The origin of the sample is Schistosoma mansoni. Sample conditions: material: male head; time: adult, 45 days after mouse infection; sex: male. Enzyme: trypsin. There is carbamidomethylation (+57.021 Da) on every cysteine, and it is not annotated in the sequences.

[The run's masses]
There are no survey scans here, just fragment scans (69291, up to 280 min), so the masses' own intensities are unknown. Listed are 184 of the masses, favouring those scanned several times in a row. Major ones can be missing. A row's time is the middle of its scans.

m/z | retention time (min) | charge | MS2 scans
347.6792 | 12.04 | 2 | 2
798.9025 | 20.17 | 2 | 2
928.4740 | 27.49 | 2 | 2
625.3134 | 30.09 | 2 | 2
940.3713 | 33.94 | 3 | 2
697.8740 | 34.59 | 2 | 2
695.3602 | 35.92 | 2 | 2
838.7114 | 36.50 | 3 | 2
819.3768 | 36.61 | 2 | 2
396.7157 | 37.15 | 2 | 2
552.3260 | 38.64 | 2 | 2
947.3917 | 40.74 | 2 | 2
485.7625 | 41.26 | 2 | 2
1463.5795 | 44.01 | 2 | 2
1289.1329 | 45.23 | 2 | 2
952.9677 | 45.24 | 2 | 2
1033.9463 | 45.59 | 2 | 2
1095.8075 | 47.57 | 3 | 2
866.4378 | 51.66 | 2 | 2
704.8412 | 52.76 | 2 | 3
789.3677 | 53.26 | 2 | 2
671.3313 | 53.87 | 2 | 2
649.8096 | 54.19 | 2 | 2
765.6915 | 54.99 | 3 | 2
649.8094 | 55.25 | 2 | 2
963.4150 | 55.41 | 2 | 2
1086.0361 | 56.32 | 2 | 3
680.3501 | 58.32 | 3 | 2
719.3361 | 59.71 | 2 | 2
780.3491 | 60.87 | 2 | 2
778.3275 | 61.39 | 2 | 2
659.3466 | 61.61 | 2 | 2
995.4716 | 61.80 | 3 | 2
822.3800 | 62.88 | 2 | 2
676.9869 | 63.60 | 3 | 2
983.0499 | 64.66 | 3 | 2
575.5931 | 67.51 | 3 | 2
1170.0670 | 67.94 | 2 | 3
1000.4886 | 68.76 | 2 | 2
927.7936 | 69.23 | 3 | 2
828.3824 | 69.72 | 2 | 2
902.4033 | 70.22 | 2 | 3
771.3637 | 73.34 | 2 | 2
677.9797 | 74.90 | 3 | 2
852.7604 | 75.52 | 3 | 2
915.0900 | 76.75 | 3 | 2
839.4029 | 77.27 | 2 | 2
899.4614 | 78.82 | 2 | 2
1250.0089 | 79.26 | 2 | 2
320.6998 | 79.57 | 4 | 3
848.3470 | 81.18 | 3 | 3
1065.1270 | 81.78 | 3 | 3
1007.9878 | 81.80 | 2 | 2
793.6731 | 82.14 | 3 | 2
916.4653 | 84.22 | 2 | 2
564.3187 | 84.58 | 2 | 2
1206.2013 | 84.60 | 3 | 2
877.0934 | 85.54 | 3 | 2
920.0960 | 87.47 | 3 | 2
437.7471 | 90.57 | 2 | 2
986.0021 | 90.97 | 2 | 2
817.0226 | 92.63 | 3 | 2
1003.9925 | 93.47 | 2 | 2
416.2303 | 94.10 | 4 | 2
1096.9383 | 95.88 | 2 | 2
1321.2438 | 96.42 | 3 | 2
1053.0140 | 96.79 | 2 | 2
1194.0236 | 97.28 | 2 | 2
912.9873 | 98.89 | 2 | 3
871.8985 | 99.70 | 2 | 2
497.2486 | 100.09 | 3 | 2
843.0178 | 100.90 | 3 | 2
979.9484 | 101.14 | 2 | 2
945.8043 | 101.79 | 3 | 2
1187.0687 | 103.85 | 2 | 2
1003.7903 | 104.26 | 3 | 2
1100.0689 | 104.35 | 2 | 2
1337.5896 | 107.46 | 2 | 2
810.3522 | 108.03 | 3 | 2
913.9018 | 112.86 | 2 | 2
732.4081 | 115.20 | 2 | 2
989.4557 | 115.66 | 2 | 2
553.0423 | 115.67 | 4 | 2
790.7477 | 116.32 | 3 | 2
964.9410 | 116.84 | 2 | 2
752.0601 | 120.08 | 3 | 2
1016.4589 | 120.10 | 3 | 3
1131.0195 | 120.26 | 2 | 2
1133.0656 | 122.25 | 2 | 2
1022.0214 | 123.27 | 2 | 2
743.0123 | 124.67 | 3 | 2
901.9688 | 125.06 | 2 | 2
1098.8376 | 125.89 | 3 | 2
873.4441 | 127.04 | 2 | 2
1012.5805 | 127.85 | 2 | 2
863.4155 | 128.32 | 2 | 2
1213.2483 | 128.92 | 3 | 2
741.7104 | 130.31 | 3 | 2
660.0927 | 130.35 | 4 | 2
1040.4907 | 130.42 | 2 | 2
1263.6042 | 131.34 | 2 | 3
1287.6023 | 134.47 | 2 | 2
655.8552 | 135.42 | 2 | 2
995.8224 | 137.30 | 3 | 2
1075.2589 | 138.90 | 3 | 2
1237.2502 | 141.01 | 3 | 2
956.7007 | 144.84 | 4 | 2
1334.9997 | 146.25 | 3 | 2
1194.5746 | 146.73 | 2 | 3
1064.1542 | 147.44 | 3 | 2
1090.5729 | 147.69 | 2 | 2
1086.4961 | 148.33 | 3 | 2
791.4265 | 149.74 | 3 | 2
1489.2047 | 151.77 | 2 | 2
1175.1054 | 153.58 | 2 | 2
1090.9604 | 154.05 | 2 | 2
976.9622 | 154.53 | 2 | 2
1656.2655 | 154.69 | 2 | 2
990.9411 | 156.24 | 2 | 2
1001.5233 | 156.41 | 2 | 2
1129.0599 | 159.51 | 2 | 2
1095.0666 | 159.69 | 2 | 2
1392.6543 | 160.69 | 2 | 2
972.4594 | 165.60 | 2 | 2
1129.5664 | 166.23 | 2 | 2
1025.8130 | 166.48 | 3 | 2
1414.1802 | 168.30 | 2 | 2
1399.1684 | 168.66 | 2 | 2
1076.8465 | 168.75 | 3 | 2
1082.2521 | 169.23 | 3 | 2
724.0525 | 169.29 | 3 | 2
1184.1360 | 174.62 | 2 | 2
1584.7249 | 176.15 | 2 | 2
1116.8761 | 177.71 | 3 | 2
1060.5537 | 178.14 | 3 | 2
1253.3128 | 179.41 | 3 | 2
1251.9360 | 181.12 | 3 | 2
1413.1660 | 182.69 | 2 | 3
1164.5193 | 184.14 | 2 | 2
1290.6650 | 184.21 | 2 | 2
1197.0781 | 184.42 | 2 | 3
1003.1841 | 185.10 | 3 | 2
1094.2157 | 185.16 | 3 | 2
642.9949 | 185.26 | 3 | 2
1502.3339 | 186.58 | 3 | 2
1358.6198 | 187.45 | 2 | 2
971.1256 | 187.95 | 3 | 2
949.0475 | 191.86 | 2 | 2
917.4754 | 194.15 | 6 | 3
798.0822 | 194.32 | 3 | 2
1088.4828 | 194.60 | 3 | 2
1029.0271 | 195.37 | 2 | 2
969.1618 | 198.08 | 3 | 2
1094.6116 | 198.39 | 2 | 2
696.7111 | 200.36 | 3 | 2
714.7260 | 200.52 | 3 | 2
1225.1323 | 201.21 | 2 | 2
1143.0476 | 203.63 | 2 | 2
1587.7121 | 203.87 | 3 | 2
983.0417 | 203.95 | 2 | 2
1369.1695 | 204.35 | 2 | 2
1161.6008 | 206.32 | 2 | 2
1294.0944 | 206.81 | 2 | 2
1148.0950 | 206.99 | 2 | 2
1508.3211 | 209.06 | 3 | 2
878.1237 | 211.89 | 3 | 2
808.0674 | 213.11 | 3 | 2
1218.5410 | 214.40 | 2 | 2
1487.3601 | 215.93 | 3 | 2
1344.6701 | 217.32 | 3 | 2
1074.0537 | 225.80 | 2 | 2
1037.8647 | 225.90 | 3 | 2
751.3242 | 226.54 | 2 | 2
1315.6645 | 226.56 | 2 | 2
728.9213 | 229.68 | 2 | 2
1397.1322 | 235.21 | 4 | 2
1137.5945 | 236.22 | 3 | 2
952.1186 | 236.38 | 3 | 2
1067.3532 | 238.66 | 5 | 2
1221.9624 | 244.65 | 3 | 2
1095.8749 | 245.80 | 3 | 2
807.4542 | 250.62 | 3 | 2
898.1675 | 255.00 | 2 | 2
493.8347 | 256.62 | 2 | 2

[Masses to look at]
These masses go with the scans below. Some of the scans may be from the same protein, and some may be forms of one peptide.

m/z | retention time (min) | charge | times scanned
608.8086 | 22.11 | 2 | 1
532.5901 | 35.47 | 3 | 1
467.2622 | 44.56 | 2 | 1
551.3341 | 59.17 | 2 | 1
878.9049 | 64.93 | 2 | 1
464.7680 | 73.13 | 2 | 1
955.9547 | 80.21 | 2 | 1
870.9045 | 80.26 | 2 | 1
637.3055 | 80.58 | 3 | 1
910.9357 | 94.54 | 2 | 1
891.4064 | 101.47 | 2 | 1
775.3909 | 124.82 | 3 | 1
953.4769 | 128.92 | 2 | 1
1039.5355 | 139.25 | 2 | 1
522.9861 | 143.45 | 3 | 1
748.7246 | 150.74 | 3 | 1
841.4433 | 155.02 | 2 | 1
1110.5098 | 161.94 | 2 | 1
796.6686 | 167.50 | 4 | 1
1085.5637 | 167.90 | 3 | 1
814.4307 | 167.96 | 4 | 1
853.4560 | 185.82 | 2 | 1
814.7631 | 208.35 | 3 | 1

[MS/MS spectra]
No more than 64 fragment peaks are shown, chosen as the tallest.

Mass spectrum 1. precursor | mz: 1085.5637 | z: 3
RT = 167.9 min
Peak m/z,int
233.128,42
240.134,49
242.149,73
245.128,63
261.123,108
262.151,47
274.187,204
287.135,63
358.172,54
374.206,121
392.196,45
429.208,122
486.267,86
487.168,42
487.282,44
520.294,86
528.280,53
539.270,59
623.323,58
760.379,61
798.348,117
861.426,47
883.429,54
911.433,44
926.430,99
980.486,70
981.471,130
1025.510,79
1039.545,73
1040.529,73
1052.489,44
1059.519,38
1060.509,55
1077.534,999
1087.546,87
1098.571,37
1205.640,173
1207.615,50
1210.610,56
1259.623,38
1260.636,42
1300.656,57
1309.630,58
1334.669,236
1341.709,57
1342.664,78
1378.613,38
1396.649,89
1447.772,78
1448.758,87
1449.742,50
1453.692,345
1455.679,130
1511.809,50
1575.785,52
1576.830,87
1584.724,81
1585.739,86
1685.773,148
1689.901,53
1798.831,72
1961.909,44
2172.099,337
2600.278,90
Top candidate: AASQAVKPFFYQDILQLEKPPYAETPFR 90%
Marked peaks: 233.13 is int PY-CO, 242.15 is int LQ, 245.13 is int PF, 261.12 is int PY, 287.14 is int ASQ, 358.17 is b4, 392.20 is int PFF, 429.21 is b5, 486.27 is int KPPY, 520.29 is y4, 528.28 is b6, 539.27 is y9++, 798.35 is int PFFYQD, 883.43 is y7, 980.49 is y8, 1059.52 is y9-H2O, 1060.51 is y9-NH3, 1077.53 is y9, 1205.64 is y10, 1210.61 is b11, 1334.67 is y11, 1447.77 is y12, 1453.69 is b13, 1575.79 is y13

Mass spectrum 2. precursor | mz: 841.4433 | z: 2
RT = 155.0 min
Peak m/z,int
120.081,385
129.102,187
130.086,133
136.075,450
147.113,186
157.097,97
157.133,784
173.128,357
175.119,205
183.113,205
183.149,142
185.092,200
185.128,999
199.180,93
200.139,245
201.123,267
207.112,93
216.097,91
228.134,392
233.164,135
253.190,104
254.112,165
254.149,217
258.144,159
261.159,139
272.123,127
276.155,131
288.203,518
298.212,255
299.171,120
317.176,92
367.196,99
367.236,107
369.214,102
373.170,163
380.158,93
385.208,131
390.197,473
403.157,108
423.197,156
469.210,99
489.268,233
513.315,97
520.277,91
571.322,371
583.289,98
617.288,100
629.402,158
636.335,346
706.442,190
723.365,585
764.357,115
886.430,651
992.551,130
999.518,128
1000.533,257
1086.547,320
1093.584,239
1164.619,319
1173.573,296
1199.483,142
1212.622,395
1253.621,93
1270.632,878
Top candidate: ALLNPSSLYSFVNEK 99%
Marked peaks: 120.08 is imm. F, 129.10 is y1-H2O, 130.09 is y1-NH3, 136.08 is imm. Y, 147.11 is y1, 157.10 is int PS-CO, 157.13 is a2, 173.13 is int SL-CO, 183.11 is int SL-H2O, 185.09 is int PS, 185.13 is b2, 200.14 is int LN-CO, 201.12 is int SL, 228.13 is int LN, 254.11 is int PSS-H2O, 258.14 is y2-H2O, 272.12 is int PSS, 276.16 is y2, 298.21 is b3, 373.17 is y3-NH3, 385.21 is int PSSL, 390.20 is y3, 489.27 is y4, 636.34 is y5, 723.37 is y6, 886.43 is y7, 999.52 is y8, 1086.55 is y9, 1173.57 is y10, 1270.63 is y11

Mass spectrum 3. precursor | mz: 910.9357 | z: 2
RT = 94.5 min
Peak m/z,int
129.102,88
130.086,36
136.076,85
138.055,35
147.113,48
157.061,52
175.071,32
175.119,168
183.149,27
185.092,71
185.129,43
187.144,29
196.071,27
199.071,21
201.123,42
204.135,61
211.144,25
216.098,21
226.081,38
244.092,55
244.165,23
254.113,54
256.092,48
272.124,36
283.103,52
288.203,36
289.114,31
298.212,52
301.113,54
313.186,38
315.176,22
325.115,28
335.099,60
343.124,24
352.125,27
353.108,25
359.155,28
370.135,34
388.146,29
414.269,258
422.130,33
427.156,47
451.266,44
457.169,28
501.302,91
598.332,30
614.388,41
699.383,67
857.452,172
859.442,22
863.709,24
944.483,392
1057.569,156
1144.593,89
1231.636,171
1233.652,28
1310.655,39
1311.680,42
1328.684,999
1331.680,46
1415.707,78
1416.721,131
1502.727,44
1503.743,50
Top candidate: GSSSSSPSSLSGTTFYIR 99%
Marked peaks: 136.08 is imm. Y, 157.06 is int SS-H2O, 175.07 is int SS, 175.12 is y1, 185.09 is int SP, 201.12 is int SL, 254.11 is int SSP-H2O, 272.12 is int SSP, 288.20 is y2, 301.11 is b4-H2O, 359.16 is int SSSP, 388.15 is b5-H2O, 451.27 is y3, 598.33 is y4, 699.38 is y5, 857.45 is y7, 944.48 is y8, 1057.57 is y9, 1144.59 is y10, 1231.64 is y11, 1328.68 is y12, 1415.71 is y13, 1416.72 is y13 13C

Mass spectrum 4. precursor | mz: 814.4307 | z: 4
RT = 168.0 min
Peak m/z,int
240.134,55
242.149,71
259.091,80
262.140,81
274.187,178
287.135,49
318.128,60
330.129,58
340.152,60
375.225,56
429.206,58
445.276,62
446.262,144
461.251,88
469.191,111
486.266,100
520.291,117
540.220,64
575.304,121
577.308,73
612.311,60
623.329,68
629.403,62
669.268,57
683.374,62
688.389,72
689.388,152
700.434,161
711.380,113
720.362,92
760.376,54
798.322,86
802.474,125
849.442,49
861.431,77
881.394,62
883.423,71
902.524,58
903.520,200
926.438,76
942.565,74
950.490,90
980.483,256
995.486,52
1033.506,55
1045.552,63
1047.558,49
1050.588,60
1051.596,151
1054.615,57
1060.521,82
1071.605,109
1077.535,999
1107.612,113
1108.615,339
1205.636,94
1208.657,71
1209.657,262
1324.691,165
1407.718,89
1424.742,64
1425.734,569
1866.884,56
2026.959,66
The same neutral mass as scan 1, at another charge and at about the same time. Recurring here: scan 1's b5, y4, y7, y8, y9 and y10.
Top candidate: AASQAVKPFFYQDILQLEKPPYAETPFR 90%
Marked peaks: 287.14 is int ASQ, 429.21 is b5, 486.27 is int KPPY, 520.29 is y4, 720.36 is y6, 883.42 is y7, 950.49 is y16-NH3++, 980.48 is y8, 1047.56 is b10, 1060.52 is y9-NH3, 1077.54 is y9, 1205.64 is y10

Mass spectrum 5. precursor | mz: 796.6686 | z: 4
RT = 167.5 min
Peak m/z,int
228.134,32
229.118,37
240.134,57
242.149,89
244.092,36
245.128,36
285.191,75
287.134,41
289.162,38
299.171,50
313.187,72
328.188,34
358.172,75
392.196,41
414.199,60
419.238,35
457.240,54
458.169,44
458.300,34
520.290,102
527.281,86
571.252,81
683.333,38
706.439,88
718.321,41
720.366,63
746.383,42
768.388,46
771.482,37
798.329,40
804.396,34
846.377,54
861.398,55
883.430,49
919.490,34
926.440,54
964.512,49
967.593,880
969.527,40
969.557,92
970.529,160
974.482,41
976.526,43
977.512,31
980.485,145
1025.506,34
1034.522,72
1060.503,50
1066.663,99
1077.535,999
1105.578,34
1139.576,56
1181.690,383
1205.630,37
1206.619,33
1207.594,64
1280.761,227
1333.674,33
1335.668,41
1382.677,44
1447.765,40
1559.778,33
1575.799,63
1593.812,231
Relative to scan 1, this peptide measures about 71.02 Da lighter. Recurring here: scan 1's y4, y7, y8, y9, y10, y12 and y13. Moved by the same mass: that scan's b11 to 1139.58 (b10 here), b13 to 1382.68 (b12 here).
Top candidate: ASQAVKPFFYQDILQLEKPPYAETPFR 99%
Marked peaks: 287.13 is b3, 299.17 is int QAV, 358.17 is b4, 392.20 is int PFF, 419.24 is y3, 457.24 is b5, 520.29 is y4, 683.33 is b12-NH3++, 720.37 is y6, 883.43 is y7, 976.53 is b9, 980.49 is y8, 1060.50 is y9-NH3, 1077.54 is y9, 1139.58 is b10, 1205.63 is y10, 1382.68 is b12, 1447.77 is y12, 1575.80 is y13

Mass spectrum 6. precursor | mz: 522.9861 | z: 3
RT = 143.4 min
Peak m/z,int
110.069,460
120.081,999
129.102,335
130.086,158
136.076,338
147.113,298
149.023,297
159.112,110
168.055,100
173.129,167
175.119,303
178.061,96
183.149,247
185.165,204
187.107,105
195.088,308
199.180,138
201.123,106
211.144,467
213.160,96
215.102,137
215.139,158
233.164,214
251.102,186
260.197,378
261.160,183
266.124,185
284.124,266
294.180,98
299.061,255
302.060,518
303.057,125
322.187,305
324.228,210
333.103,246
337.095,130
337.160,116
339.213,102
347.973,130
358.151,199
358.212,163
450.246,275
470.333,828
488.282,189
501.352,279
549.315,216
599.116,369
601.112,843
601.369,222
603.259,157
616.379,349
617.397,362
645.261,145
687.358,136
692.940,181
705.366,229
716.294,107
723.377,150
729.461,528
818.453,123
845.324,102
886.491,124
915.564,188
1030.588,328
Top candidate: LAHQVSSILFPLLK picked at isotope +1 99%
Marked peaks: 110.07 is imm. H, 120.08 is imm. F, 129.10 is y1-H2O, 130.09 is y1-NH3, 147.11 is y1, 260.20 is y2, 322.19 is b3, 324.23 is int PLL, 337.16 is int AHQ, 358.21 is int LFP, 450.25 is b4, 470.33 is y4, 549.32 is b5, 617.40 is y5, 705.37 is b7-H2O, 723.38 is b7, 818.45 is b8-H2O

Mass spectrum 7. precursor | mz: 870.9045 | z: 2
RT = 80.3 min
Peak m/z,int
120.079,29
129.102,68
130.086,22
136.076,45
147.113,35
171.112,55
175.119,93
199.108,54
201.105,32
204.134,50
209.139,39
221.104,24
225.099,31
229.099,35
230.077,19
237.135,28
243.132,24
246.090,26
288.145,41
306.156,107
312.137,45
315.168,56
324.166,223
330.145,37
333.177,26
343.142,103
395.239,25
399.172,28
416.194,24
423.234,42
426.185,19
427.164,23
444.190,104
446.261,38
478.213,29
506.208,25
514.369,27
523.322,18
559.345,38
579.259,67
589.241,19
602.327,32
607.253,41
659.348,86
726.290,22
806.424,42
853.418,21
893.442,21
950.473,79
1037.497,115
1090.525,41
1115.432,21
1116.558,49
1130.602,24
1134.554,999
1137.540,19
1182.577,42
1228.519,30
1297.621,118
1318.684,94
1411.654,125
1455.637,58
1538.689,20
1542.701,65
Top candidate: TPMNYPSGSFGPTTAGR 99%
Marked peaks: 120.08 is imm. F, 136.08 is imm. Y, 171.11 is a2, 175.12 is y1, 199.11 is b2, 201.11 is int PM-CO, 229.10 is int PM, 246.09 is int MN, 312.14 is b3-H2O, 330.15 is b3, 343.14 is int PMN, 416.19 is a4, 426.19 is b4-H2O, 427.16 is b4-NH3, 444.19 is b4, 506.21 is int PMNY, 579.26 is a5, 589.24 is b5-H2O, 602.33 is y6, 607.25 is b5, 659.35 is y7, 806.42 is y8, 893.44 is y9, 950.47 is y10, 1037.50 is y11, 1116.56 is y12-H2O, 1134.55 is y12, 1297.62 is y13, 1411.65 is y14, 1542.70 is y15

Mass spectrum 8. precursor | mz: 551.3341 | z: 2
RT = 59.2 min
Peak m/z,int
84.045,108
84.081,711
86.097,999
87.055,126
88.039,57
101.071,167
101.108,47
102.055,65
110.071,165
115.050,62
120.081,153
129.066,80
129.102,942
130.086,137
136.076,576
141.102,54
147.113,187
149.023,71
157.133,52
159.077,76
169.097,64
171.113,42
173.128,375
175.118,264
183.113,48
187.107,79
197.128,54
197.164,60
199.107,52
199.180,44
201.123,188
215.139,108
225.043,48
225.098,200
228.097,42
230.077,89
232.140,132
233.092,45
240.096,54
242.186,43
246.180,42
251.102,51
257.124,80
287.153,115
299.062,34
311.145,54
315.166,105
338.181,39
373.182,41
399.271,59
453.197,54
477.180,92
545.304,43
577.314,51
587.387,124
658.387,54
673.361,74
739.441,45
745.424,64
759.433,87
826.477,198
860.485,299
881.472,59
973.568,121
Top candidate: KLTGDLVSLR 99%
Marked peaks: 84.08 is imm. K-NH3, 86.10 is imm. L/I, 88.04 is imm. D, 101.11 is a1, 175.12 is y1, 242.19 is b2, 587.39 is y5, 759.43 is y7, 860.49 is y8, 973.57 is y9

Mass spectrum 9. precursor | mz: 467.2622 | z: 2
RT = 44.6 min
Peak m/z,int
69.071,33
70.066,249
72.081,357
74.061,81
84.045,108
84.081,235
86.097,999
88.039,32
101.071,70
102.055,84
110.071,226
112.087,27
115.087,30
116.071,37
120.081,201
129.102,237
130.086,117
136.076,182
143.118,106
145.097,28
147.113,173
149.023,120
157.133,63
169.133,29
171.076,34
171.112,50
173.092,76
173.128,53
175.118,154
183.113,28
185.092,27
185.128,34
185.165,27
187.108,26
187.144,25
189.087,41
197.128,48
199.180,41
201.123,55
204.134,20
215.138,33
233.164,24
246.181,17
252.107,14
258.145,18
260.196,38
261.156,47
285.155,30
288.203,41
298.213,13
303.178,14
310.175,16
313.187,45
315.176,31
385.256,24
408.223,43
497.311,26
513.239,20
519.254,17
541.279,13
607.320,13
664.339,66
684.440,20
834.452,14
Top candidate: VGIGAQFGGK 99%
Marked peaks: 72.08 is imm. V, 84.05 is imm. Q-NH3, 84.08 is imm. K-NH3, 86.10 is imm. L/I, 101.07 is imm. Q, 120.08 is imm. F, 129.10 is a2, 130.09 is y1-NH3, 143.12 is int GI-CO, 147.11 is y1, 171.11 is int GI, 187.11 is y2-NH3, 204.13 is y2, 261.16 is y3, 408.22 is y4, 519.25 is y5-NH3, 607.32 is y6, 664.34 is y7, 834.45 is y9

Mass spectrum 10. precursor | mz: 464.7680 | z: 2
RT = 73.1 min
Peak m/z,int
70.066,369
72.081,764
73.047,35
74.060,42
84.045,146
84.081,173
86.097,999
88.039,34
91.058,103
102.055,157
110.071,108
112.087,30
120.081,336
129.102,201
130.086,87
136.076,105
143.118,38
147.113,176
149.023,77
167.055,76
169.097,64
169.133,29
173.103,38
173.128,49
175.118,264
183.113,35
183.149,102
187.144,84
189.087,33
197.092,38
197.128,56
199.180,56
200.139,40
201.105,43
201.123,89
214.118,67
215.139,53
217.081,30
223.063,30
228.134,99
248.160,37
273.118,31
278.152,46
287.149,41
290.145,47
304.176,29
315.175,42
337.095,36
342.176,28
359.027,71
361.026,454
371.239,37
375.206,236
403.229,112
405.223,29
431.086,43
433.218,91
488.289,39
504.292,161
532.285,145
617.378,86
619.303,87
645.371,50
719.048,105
Top candidate: VNLNLPMK 99%
Marked peaks: 70.07 is imm. P, 72.08 is imm. V, 84.08 is imm. K-NH3, 86.10 is imm. L/I, 129.10 is y1-H2O, 130.09 is y1-NH3, 147.11 is y1, 197.09 is b2-NH3, 214.12 is b2, 278.15 is y2, 342.18 is int NLN, 375.21 is y3, 488.29 is y4

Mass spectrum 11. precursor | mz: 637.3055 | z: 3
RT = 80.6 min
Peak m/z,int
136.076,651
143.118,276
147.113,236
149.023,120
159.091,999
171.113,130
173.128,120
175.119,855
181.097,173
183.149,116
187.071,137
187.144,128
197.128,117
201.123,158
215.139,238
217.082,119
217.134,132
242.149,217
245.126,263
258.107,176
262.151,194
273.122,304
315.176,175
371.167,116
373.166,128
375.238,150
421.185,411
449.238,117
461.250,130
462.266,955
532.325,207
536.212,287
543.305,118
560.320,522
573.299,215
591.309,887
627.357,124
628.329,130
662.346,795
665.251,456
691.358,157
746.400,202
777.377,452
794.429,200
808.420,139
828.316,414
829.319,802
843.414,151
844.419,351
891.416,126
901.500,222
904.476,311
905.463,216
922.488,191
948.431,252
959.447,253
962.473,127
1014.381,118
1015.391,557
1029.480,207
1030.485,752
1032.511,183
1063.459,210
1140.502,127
Top candidate: KGQFVWTDGNDAESISR 99%
Marked peaks: 159.09 is imm. W, 175.12 is y1, 245.13 is y2-NH3, 262.15 is y2, 375.24 is y3, 461.25 is b4, 462.27 is y4, 532.33 is a5, 560.32 is b5, 573.30 is y5-H2O, 591.31 is y5, 662.35 is y6, 746.40 is b6, 777.38 is y7, 891.42 is y8, 948.43 is y9, 962.47 is b8, 1063.46 is y10
Probable co-eluting peptide: AGEWYEDMDR, 2+, precursor 636.25. Ions: 258.11 is b3, 421.19 is y3, 536.21 is y4, 665.25 is y5, 828.32 is y6

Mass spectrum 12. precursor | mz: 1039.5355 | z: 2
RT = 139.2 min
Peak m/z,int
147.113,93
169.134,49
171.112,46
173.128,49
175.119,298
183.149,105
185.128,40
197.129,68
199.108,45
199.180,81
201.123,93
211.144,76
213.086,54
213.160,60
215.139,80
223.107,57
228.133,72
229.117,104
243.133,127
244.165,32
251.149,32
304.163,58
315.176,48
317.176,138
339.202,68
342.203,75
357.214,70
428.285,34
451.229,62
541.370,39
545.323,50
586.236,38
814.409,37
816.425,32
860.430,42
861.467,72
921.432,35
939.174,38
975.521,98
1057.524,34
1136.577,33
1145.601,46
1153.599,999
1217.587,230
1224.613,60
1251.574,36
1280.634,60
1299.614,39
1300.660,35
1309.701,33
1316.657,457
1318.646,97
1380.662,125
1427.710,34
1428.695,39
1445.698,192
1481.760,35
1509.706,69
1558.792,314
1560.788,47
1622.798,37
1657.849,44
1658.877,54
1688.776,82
Top candidate: KVEVLEYPELGM(+15.99)EAIWR 90%
Marked peaks: 175.12 is y1, 211.14 is b2-NH3, 339.20 is b3-H2O, 357.21 is b3, 545.32 is y4, 861.47 is b7, 1153.60 is y10-CH4SO, 1217.59 is y10, 1316.66 is y11-CH4SO, 1380.66 is y11, 1445.70 is y12-CH4SO, 1509.71 is y12, 1558.79 is y13-CH4SO, 1622.80 is y13, 1657.85 is y14-CH4SO

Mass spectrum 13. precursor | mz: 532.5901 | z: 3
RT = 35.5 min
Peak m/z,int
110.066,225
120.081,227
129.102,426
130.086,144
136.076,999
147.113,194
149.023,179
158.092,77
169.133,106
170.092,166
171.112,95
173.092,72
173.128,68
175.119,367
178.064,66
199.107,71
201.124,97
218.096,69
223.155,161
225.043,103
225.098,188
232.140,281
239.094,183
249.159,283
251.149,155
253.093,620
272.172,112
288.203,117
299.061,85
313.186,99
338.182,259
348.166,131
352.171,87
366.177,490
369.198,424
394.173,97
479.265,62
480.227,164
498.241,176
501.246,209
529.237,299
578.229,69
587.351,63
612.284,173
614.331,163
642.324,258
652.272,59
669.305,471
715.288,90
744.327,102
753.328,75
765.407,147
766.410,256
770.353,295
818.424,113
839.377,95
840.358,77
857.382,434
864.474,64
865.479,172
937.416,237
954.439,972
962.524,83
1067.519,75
Top candidate: YLDHLPSTGNEHGR 99%
Marked peaks: 136.08 is imm. Y, 158.09 is y1-NH3, 175.12 is y1, 223.16 is int HL-CO, 225.10 is int DH-CO, 232.14 is y2, 249.16 is a2, 251.15 is int HL, 253.09 is int DH, 352.17 is y3-NH3, 366.18 is int LDH, 369.20 is y3, 480.23 is y4-H2O, 498.24 is y4, 501.25 is a4, 529.24 is b4, 612.28 is y5, 614.33 is a5, 642.32 is b5, 652.27 is y6-NH3, 669.31 is y6, 753.33 is y7-NH3, 770.35 is y7, 839.38 is y8-H2O, 840.36 is y8-NH3, 857.38 is y8, 937.42 is y9-NH3, 954.44 is y9, 1067.52 is y10

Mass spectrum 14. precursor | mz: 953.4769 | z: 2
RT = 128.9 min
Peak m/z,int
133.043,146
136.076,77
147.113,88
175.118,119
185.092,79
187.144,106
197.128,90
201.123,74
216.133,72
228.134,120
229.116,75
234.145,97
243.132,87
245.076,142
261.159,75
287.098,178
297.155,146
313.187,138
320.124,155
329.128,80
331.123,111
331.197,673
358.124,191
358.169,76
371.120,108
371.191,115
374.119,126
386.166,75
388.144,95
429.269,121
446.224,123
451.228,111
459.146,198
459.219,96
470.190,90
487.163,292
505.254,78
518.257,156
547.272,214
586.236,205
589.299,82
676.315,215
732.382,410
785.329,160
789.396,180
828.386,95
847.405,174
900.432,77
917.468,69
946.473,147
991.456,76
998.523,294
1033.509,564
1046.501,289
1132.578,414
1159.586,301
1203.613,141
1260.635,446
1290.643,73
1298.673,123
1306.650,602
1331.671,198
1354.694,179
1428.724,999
Top candidate: ITNDGVFLEQLETDPSK 99%
Marked peaks: 147.11 is y1, 187.14 is a2, 197.13 is b2-H2O, 216.13 is y2-H2O, 234.15 is y2, 287.10 is int NDG, 313.19 is y3-H2O, 331.12 is int TND, 331.20 is y3, 371.19 is int LEQ, 386.17 is int NDGV, 388.14 is int TNDG, 446.22 is y4, 518.26 is int FLEQ, 547.27 is y5, 676.32 is y6, 789.40 is y7, 900.43 is y8-NH3, 1046.50 is y9, 1159.59 is y10, 1306.65 is y11
Probable co-eluting peptide: DGFCPAGAVSVDNICVAR, 2+, precursor 954.44. Ions: 175.12 is y1, 320.12 is b3, 505.25 is y4, 732.38 is y6, 847.41 is y7, 946.47 is y8, 1033.51 is y9, 1132.58 is y10, 1203.61 is y11, 1260.64 is y12, 1331.67 is y13, 1428.72 is y14

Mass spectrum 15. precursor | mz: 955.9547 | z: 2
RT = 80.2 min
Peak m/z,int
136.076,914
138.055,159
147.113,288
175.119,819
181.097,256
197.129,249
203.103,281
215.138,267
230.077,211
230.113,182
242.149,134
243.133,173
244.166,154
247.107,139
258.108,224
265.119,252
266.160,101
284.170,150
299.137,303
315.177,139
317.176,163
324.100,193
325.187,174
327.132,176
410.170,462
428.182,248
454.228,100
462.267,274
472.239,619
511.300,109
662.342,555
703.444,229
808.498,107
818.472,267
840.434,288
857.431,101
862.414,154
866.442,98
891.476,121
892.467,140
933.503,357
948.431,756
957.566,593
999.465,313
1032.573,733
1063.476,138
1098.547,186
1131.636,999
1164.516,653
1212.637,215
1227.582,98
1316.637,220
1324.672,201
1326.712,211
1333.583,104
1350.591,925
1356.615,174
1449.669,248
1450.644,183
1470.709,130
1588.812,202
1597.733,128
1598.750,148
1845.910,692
Top candidate: KGQFVWTDGNDAESISR picked at isotope +1 98%
Marked peaks: 175.12 is y1, 462.27 is y4, 662.34 is y6, 948.43 is y9, 1063.48 is y10, 1164.52 is y11, 1333.58 is y12-NH3, 1350.59 is y12, 1449.67 is y13

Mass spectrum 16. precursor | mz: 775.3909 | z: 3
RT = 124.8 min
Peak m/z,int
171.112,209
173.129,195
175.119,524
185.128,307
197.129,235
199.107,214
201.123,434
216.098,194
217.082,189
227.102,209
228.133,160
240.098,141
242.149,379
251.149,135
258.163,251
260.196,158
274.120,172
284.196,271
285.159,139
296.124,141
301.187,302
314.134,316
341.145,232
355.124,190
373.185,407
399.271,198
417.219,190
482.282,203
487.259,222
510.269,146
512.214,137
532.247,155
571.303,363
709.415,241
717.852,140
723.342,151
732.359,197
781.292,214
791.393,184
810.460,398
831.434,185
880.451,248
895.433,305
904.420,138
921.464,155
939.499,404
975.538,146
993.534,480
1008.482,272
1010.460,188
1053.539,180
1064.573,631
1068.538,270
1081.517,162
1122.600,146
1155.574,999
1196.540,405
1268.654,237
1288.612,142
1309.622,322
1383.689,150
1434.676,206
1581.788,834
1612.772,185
Top candidate: VWSAGIEPTDLSEETGGIAHVR 99%
Marked peaks: 175.12 is y1, 216.10 is int SAG, 228.13 is int GGI, 242.15 is int AGI, 258.16 is a2, 296.12 is int PTD-H2O, 314.13 is int PTD, 373.19 is b3, 482.28 is y4, 709.42 is y7, 791.39 is y15++, 810.46 is y8, 939.50 is y9, 1068.54 is y10, 1155.57 is y11, 1268.65 is y12, 1383.69 is y13, 1581.79 is y15

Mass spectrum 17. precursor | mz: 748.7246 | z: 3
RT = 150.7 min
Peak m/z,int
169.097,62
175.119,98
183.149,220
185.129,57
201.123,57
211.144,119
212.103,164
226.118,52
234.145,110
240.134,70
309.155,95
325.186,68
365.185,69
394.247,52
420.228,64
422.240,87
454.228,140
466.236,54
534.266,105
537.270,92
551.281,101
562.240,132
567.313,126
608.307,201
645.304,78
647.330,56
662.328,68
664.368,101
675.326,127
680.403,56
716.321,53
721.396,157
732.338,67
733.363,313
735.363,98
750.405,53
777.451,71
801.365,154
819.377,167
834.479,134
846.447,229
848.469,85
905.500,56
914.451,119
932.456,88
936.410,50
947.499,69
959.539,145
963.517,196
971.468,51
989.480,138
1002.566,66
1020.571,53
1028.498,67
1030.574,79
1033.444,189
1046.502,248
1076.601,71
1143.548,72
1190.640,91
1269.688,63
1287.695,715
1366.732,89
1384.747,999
Top candidate: HGGFYLGSIGGPAAILAQNCIK 99%
Marked peaks: 212.10 is int GGP, 226.12 is int GPA, 240.13 is int PAA, 325.19 is int IGGP, 420.23 is y3, 534.27 is y4, 562.24 is b5, 645.30 is y5-NH3, 647.33 is a6, 662.33 is y5, 675.33 is b6, 732.34 is b7, 733.36 is y6, 801.37 is b8-H2O, 819.38 is b8, 846.45 is y7, 914.45 is b9-H2O, 932.46 is b9, 959.54 is y8, 971.47 is b10-H2O, 989.48 is b10, 1028.50 is b11-H2O, 1030.57 is y9, 1046.50 is b11, 1143.55 is b12
Probable co-eluting peptide: LPPNIEIIAATMSK, 2+, precursor 749.42. Ions: 211.14 is b2, 234.15 is y2, 365.19 is y3, 422.24 is b4, 537.27 is y5, 608.31 is y6, 664.37 is b6, 777.45 is b7, 963.52 is y9, 1076.60 is y10, 1190.64 is y11, 1287.70 is y12, 1384.75 is y13

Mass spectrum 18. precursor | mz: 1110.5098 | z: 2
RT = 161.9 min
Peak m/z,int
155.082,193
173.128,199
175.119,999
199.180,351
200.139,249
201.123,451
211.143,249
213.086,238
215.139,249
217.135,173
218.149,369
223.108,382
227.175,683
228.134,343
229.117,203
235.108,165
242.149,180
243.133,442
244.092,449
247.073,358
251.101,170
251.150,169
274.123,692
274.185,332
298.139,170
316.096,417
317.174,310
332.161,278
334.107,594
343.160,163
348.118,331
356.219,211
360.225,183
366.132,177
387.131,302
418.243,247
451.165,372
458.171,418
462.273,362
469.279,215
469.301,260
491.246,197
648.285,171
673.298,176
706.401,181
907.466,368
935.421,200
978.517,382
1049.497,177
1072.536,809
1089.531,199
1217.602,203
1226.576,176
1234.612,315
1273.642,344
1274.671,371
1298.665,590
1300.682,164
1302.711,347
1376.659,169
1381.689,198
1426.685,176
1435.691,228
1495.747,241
Top candidate: MDSYVDQFQQAGGSMIMLAK 90%
Marked peaks: 200.14 is y2-H2O, 201.12 is y2-NH3, 218.15 is y2, 247.07 is b2, 316.10 is b3-H2O, 332.16 is int SMI, 334.11 is b3, 343.16 is int VDQ, 348.12 is int DSY-H2O, 366.13 is int DSY, 462.27 is y4, 706.40 is y6, 907.47 is y9, 978.52 is y10, 1089.53 is y11-NH3, 1217.60 is y12-NH3, 1234.61 is y12, 1381.69 is y13

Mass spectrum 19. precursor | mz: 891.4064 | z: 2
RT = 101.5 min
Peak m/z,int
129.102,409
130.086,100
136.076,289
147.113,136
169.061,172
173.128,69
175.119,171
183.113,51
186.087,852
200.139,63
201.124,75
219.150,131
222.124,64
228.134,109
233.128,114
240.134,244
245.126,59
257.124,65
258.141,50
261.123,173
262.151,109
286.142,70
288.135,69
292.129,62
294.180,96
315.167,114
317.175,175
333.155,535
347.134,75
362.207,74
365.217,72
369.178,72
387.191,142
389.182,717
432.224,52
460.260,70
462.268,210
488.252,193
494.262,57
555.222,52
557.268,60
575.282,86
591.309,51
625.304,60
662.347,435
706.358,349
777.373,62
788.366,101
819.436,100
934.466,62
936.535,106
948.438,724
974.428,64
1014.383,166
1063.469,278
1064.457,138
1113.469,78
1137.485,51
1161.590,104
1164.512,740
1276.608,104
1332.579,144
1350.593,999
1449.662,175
Compared with scan 11, this peptide measures about 128.10 Da lighter. The peaks in common include that scan's y1, y2, y4, y5, y6, y7, y9 and y10. Moved by the same mass: scan 11's b4 to 333.16 (b3 here), b5 to 432.22 (b4 here).
Top candidate: GQFVWTDGNDAESISR 99%
Marked peaks: 169.06 is b2-NH3, 173.13 is int SI-CO, 175.12 is y1, 183.11 is int SI-H2O, 186.09 is b2, 201.12 is int SI, 245.13 is y2-NH3, 262.15 is y2, 288.14 is int WT, 333.16 is b3, 432.22 is b4, 462.27 is y4, 591.31 is y5, 662.35 is y6, 777.37 is y7, 948.44 is y9, 1063.47 is y10, 1164.51 is y11, 1332.58 is y12-H2O, 1350.59 is y12, 1449.66 is y13

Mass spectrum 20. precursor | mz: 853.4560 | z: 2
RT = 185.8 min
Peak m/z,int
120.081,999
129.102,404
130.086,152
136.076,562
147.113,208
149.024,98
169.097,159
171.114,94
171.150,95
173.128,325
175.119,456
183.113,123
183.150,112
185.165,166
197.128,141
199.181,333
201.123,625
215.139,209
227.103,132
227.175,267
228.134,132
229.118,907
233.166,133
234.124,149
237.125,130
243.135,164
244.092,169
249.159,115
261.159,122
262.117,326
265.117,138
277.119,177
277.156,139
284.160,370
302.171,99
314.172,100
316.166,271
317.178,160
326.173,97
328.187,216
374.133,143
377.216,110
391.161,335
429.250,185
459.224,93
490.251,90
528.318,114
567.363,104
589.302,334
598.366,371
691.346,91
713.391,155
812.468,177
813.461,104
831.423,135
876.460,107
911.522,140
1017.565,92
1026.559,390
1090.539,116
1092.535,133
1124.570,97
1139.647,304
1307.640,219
Top candidate: VEVVDFPAFIVIDDK 90%
Marked peaks: 120.08 is imm. F, 129.10 is y1-H2O, 130.09 is y1-NH3, 147.11 is y1, 201.12 is a2, 229.12 is b2, 314.17 is int VVD, 316.17 is int FPA, 328.19 is b3, 429.25 is int PAFI, 459.22 is int VDFP, 490.25 is y4, 528.32 is int PAFIV, 1017.57 is y9

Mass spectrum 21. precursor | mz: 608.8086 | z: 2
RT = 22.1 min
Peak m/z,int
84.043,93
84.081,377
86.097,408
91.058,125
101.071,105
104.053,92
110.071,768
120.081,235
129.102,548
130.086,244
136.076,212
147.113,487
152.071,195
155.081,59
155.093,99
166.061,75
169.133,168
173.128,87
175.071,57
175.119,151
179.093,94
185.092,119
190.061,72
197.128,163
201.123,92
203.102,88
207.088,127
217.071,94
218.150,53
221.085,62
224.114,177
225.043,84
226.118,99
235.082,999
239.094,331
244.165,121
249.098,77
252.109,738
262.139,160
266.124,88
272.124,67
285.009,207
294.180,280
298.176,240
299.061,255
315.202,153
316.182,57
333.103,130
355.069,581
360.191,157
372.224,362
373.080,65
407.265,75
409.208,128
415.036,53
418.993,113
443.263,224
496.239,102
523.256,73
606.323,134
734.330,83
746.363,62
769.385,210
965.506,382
Top candidate: NHPVYYAGPAK 99%
Marked peaks: 84.08 is imm. K-NH3, 110.07 is imm. H, 129.10 is y1-H2O, 130.09 is y1-NH3, 136.08 is imm. Y, 147.11 is y1, 155.08 is int GP, 169.13 is int PV-CO, 197.13 is int PV, 201.12 is y2-NH3, 218.15 is y2, 224.11 is a2, 226.12 is int AGP, 235.08 is b2-NH3, 252.11 is b2, 298.18 is y3-NH3, 315.20 is y3, 360.19 is int PVY, 372.22 is y4, 443.26 is y5, 523.26 is int PVYY, 606.32 is y6, 769.39 is y7, 965.51 is y9

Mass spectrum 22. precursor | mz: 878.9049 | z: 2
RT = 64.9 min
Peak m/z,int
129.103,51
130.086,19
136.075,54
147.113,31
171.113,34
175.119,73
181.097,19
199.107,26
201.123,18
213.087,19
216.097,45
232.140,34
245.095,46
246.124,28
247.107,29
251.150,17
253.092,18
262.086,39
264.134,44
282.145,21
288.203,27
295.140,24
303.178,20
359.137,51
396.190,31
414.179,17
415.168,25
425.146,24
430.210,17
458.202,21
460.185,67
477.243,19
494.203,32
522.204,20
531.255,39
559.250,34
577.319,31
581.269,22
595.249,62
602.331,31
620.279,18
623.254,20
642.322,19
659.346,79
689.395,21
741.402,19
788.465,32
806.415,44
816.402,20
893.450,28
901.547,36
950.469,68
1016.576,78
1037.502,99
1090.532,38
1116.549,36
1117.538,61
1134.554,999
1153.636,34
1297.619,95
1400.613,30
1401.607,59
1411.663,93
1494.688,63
Relative to scan 7, this peptide measures about 16.00 Da heavier. The peaks in common include that scan's y7, y8, y9, y10, y11, y12, y13 and y14. Moved by the same mass: that scan's b4 to 460.19, b5 to 623.25.
Top candidate: TPM(+15.99)NYPSGSFGPTTAGR 99%
Marked peaks: 136.08 is imm. Y, 171.11 is a2, 175.12 is y1, 181.10 is b2-H2O, 199.11 is b2, 232.14 is y2, 245.10 is int PM(+15.99), 262.09 is int M(+15.99)N, 282.15 is b3-CH4SO, 303.18 is y3, 359.14 is int PM(+15.99)N, 396.19 is b4-CH4SO, 425.15 is int M(+15.99)NY, 460.19 is b4, 522.20 is int PM(+15.99)NY, 559.25 is b5-CH4SO, 602.33 is y6, 623.25 is b5, 642.32 is y7-NH3, 659.35 is y7, 806.42 is y8, 893.45 is y9, 950.47 is y10, 1037.50 is y11, 1116.55 is y12-H2O, 1117.54 is y12-NH3, 1134.55 is y12, 1297.62 is y13, 1411.66 is y14, 1494.69 is y15-CH4SO

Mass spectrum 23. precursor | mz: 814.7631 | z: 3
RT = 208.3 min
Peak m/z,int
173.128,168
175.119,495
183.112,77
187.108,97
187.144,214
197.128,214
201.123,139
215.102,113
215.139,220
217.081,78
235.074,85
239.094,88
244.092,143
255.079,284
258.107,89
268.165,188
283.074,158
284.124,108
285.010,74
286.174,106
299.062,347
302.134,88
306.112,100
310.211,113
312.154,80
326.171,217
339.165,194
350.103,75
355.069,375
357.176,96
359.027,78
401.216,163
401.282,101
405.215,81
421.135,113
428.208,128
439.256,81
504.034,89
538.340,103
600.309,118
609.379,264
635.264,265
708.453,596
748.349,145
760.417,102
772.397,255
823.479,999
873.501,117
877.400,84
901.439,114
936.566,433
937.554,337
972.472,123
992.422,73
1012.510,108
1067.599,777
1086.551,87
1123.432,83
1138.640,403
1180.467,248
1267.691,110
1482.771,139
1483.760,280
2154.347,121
Top candidate: VDSM(+15.99)ALTLLSEQAMIDVAHLLR 99%
Marked peaks: 175.12 is y1, 187.11 is a2, 215.10 is b2, 268.17 is int ALT-H2O, 284.12 is b3-H2O, 286.17 is int ALT, 302.13 is b3, 306.11 is int SM(+15.99)A, 350.10 is int DSM(+15.99), 401.28 is y3, 421.14 is int DSM(+15.99)A, 538.34 is y4, 609.38 is y5, 708.45 is y6, 823.48 is y7, 936.57 is y8, 1012.51 is b19-H2O++, 1067.60 is y9, 1138.64 is y10, 1482.77 is y13

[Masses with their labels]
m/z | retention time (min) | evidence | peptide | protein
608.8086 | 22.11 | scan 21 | NHPVYYAGPAK | fumarate hydratase (G4VB23)
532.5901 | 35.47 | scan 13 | YLDHLPSTGNEHGR | fumarate hydratase (G4VB23)
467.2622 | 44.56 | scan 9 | VGIGAQFGGK | fumarate hydratase (G4VB23)
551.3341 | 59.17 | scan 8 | KLTGDLVSLR | fumarate hydratase (G4VB23)
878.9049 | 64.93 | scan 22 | TPM(+15.99)NYPSGSFGPTTAGR | fumarate hydratase (G4VB23)
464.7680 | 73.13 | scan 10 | VNLNLPMK | fumarate hydratase (G4VB23)
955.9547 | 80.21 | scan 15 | KGQFVWTDGNDAESISR picked at isotope +1 | fumarate hydratase (G4VB23)
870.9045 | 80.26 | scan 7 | TPMNYPSGSFGPTTAGR | fumarate hydratase (G4VB23)
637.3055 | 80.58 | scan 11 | KGQFVWTDGNDAESISR | fumarate hydratase (G4VB23)
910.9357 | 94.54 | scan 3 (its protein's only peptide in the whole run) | GSSSSSPSSLSGTTFYIR | Vacuolar protein-sorting-associated protein 36 (G4VK07) (rests on one peptide)
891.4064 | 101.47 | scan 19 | GQFVWTDGNDAESISR | fumarate hydratase (G4VB23)
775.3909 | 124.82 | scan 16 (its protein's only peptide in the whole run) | VWSAGIEPTDLSEETGGIAHVR | WD_REPEATS_REGION domain-containing protein (A0A5K4EZT6) (rests on one peptide)
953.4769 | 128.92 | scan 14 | ITNDGVFLEQLETDPSK | fumarate hydratase (G4VB23)
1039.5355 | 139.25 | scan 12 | KVEVLEYPELGM(+15.99)EAIWR | fumarate hydratase (G4VB23)
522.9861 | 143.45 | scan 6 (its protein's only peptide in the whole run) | LAHQVSSILFPLLK picked at isotope +1 | Vacuolar protein-sorting-associated protein 36 (G4VK07) (rests on one peptide)
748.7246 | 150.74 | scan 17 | HGGFYLGSIGGPAAILAQNCIK | fumarate hydratase (G4VB23)
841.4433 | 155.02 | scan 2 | ALLNPSSLYSFVNEK | fumarate hydratase (G4VB23)
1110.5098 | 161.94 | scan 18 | MDSYVDQFQQAGGSMIMLAK | fumarate hydratase (G4VB23)
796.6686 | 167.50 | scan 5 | ASQAVKPFFYQDILQLEKPPYAETPFR | fumarate hydratase (G4VB23)
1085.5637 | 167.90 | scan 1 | AASQAVKPFFYQDILQLEKPPYAETPFR | fumarate hydratase (G4VB23)
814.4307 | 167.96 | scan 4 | AASQAVKPFFYQDILQLEKPPYAETPFR | fumarate hydratase (G4VB23)
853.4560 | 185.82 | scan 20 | VEVVDFPAFIVIDDK | fumarate hydratase (G4VB23)
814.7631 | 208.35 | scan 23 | VDSM(+15.99)ALTLLSEQAMIDVAHLLR | fumarate hydratase (G4VB23)

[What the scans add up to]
- Scans 1, 2, 4, 5, 7, 8, 9, 10, 11, 12, 13, 14, 15, 17, 18, 19, 20, 21, 22 and 23: 17 peptides of fumarate hydratase (G4VB23). These scans cover residues 24-61, 71-92, 146-162, 230-244, 281-294, 312-321, 357-373, 390-397, 445-492 and 506-559 of its 570 residues.
- Scans 3 and 6: 2 peptides of Vacuolar protein-sorting-associated protein 36 (G4VK07). These scans cover residues 281-312 of its 451 residues.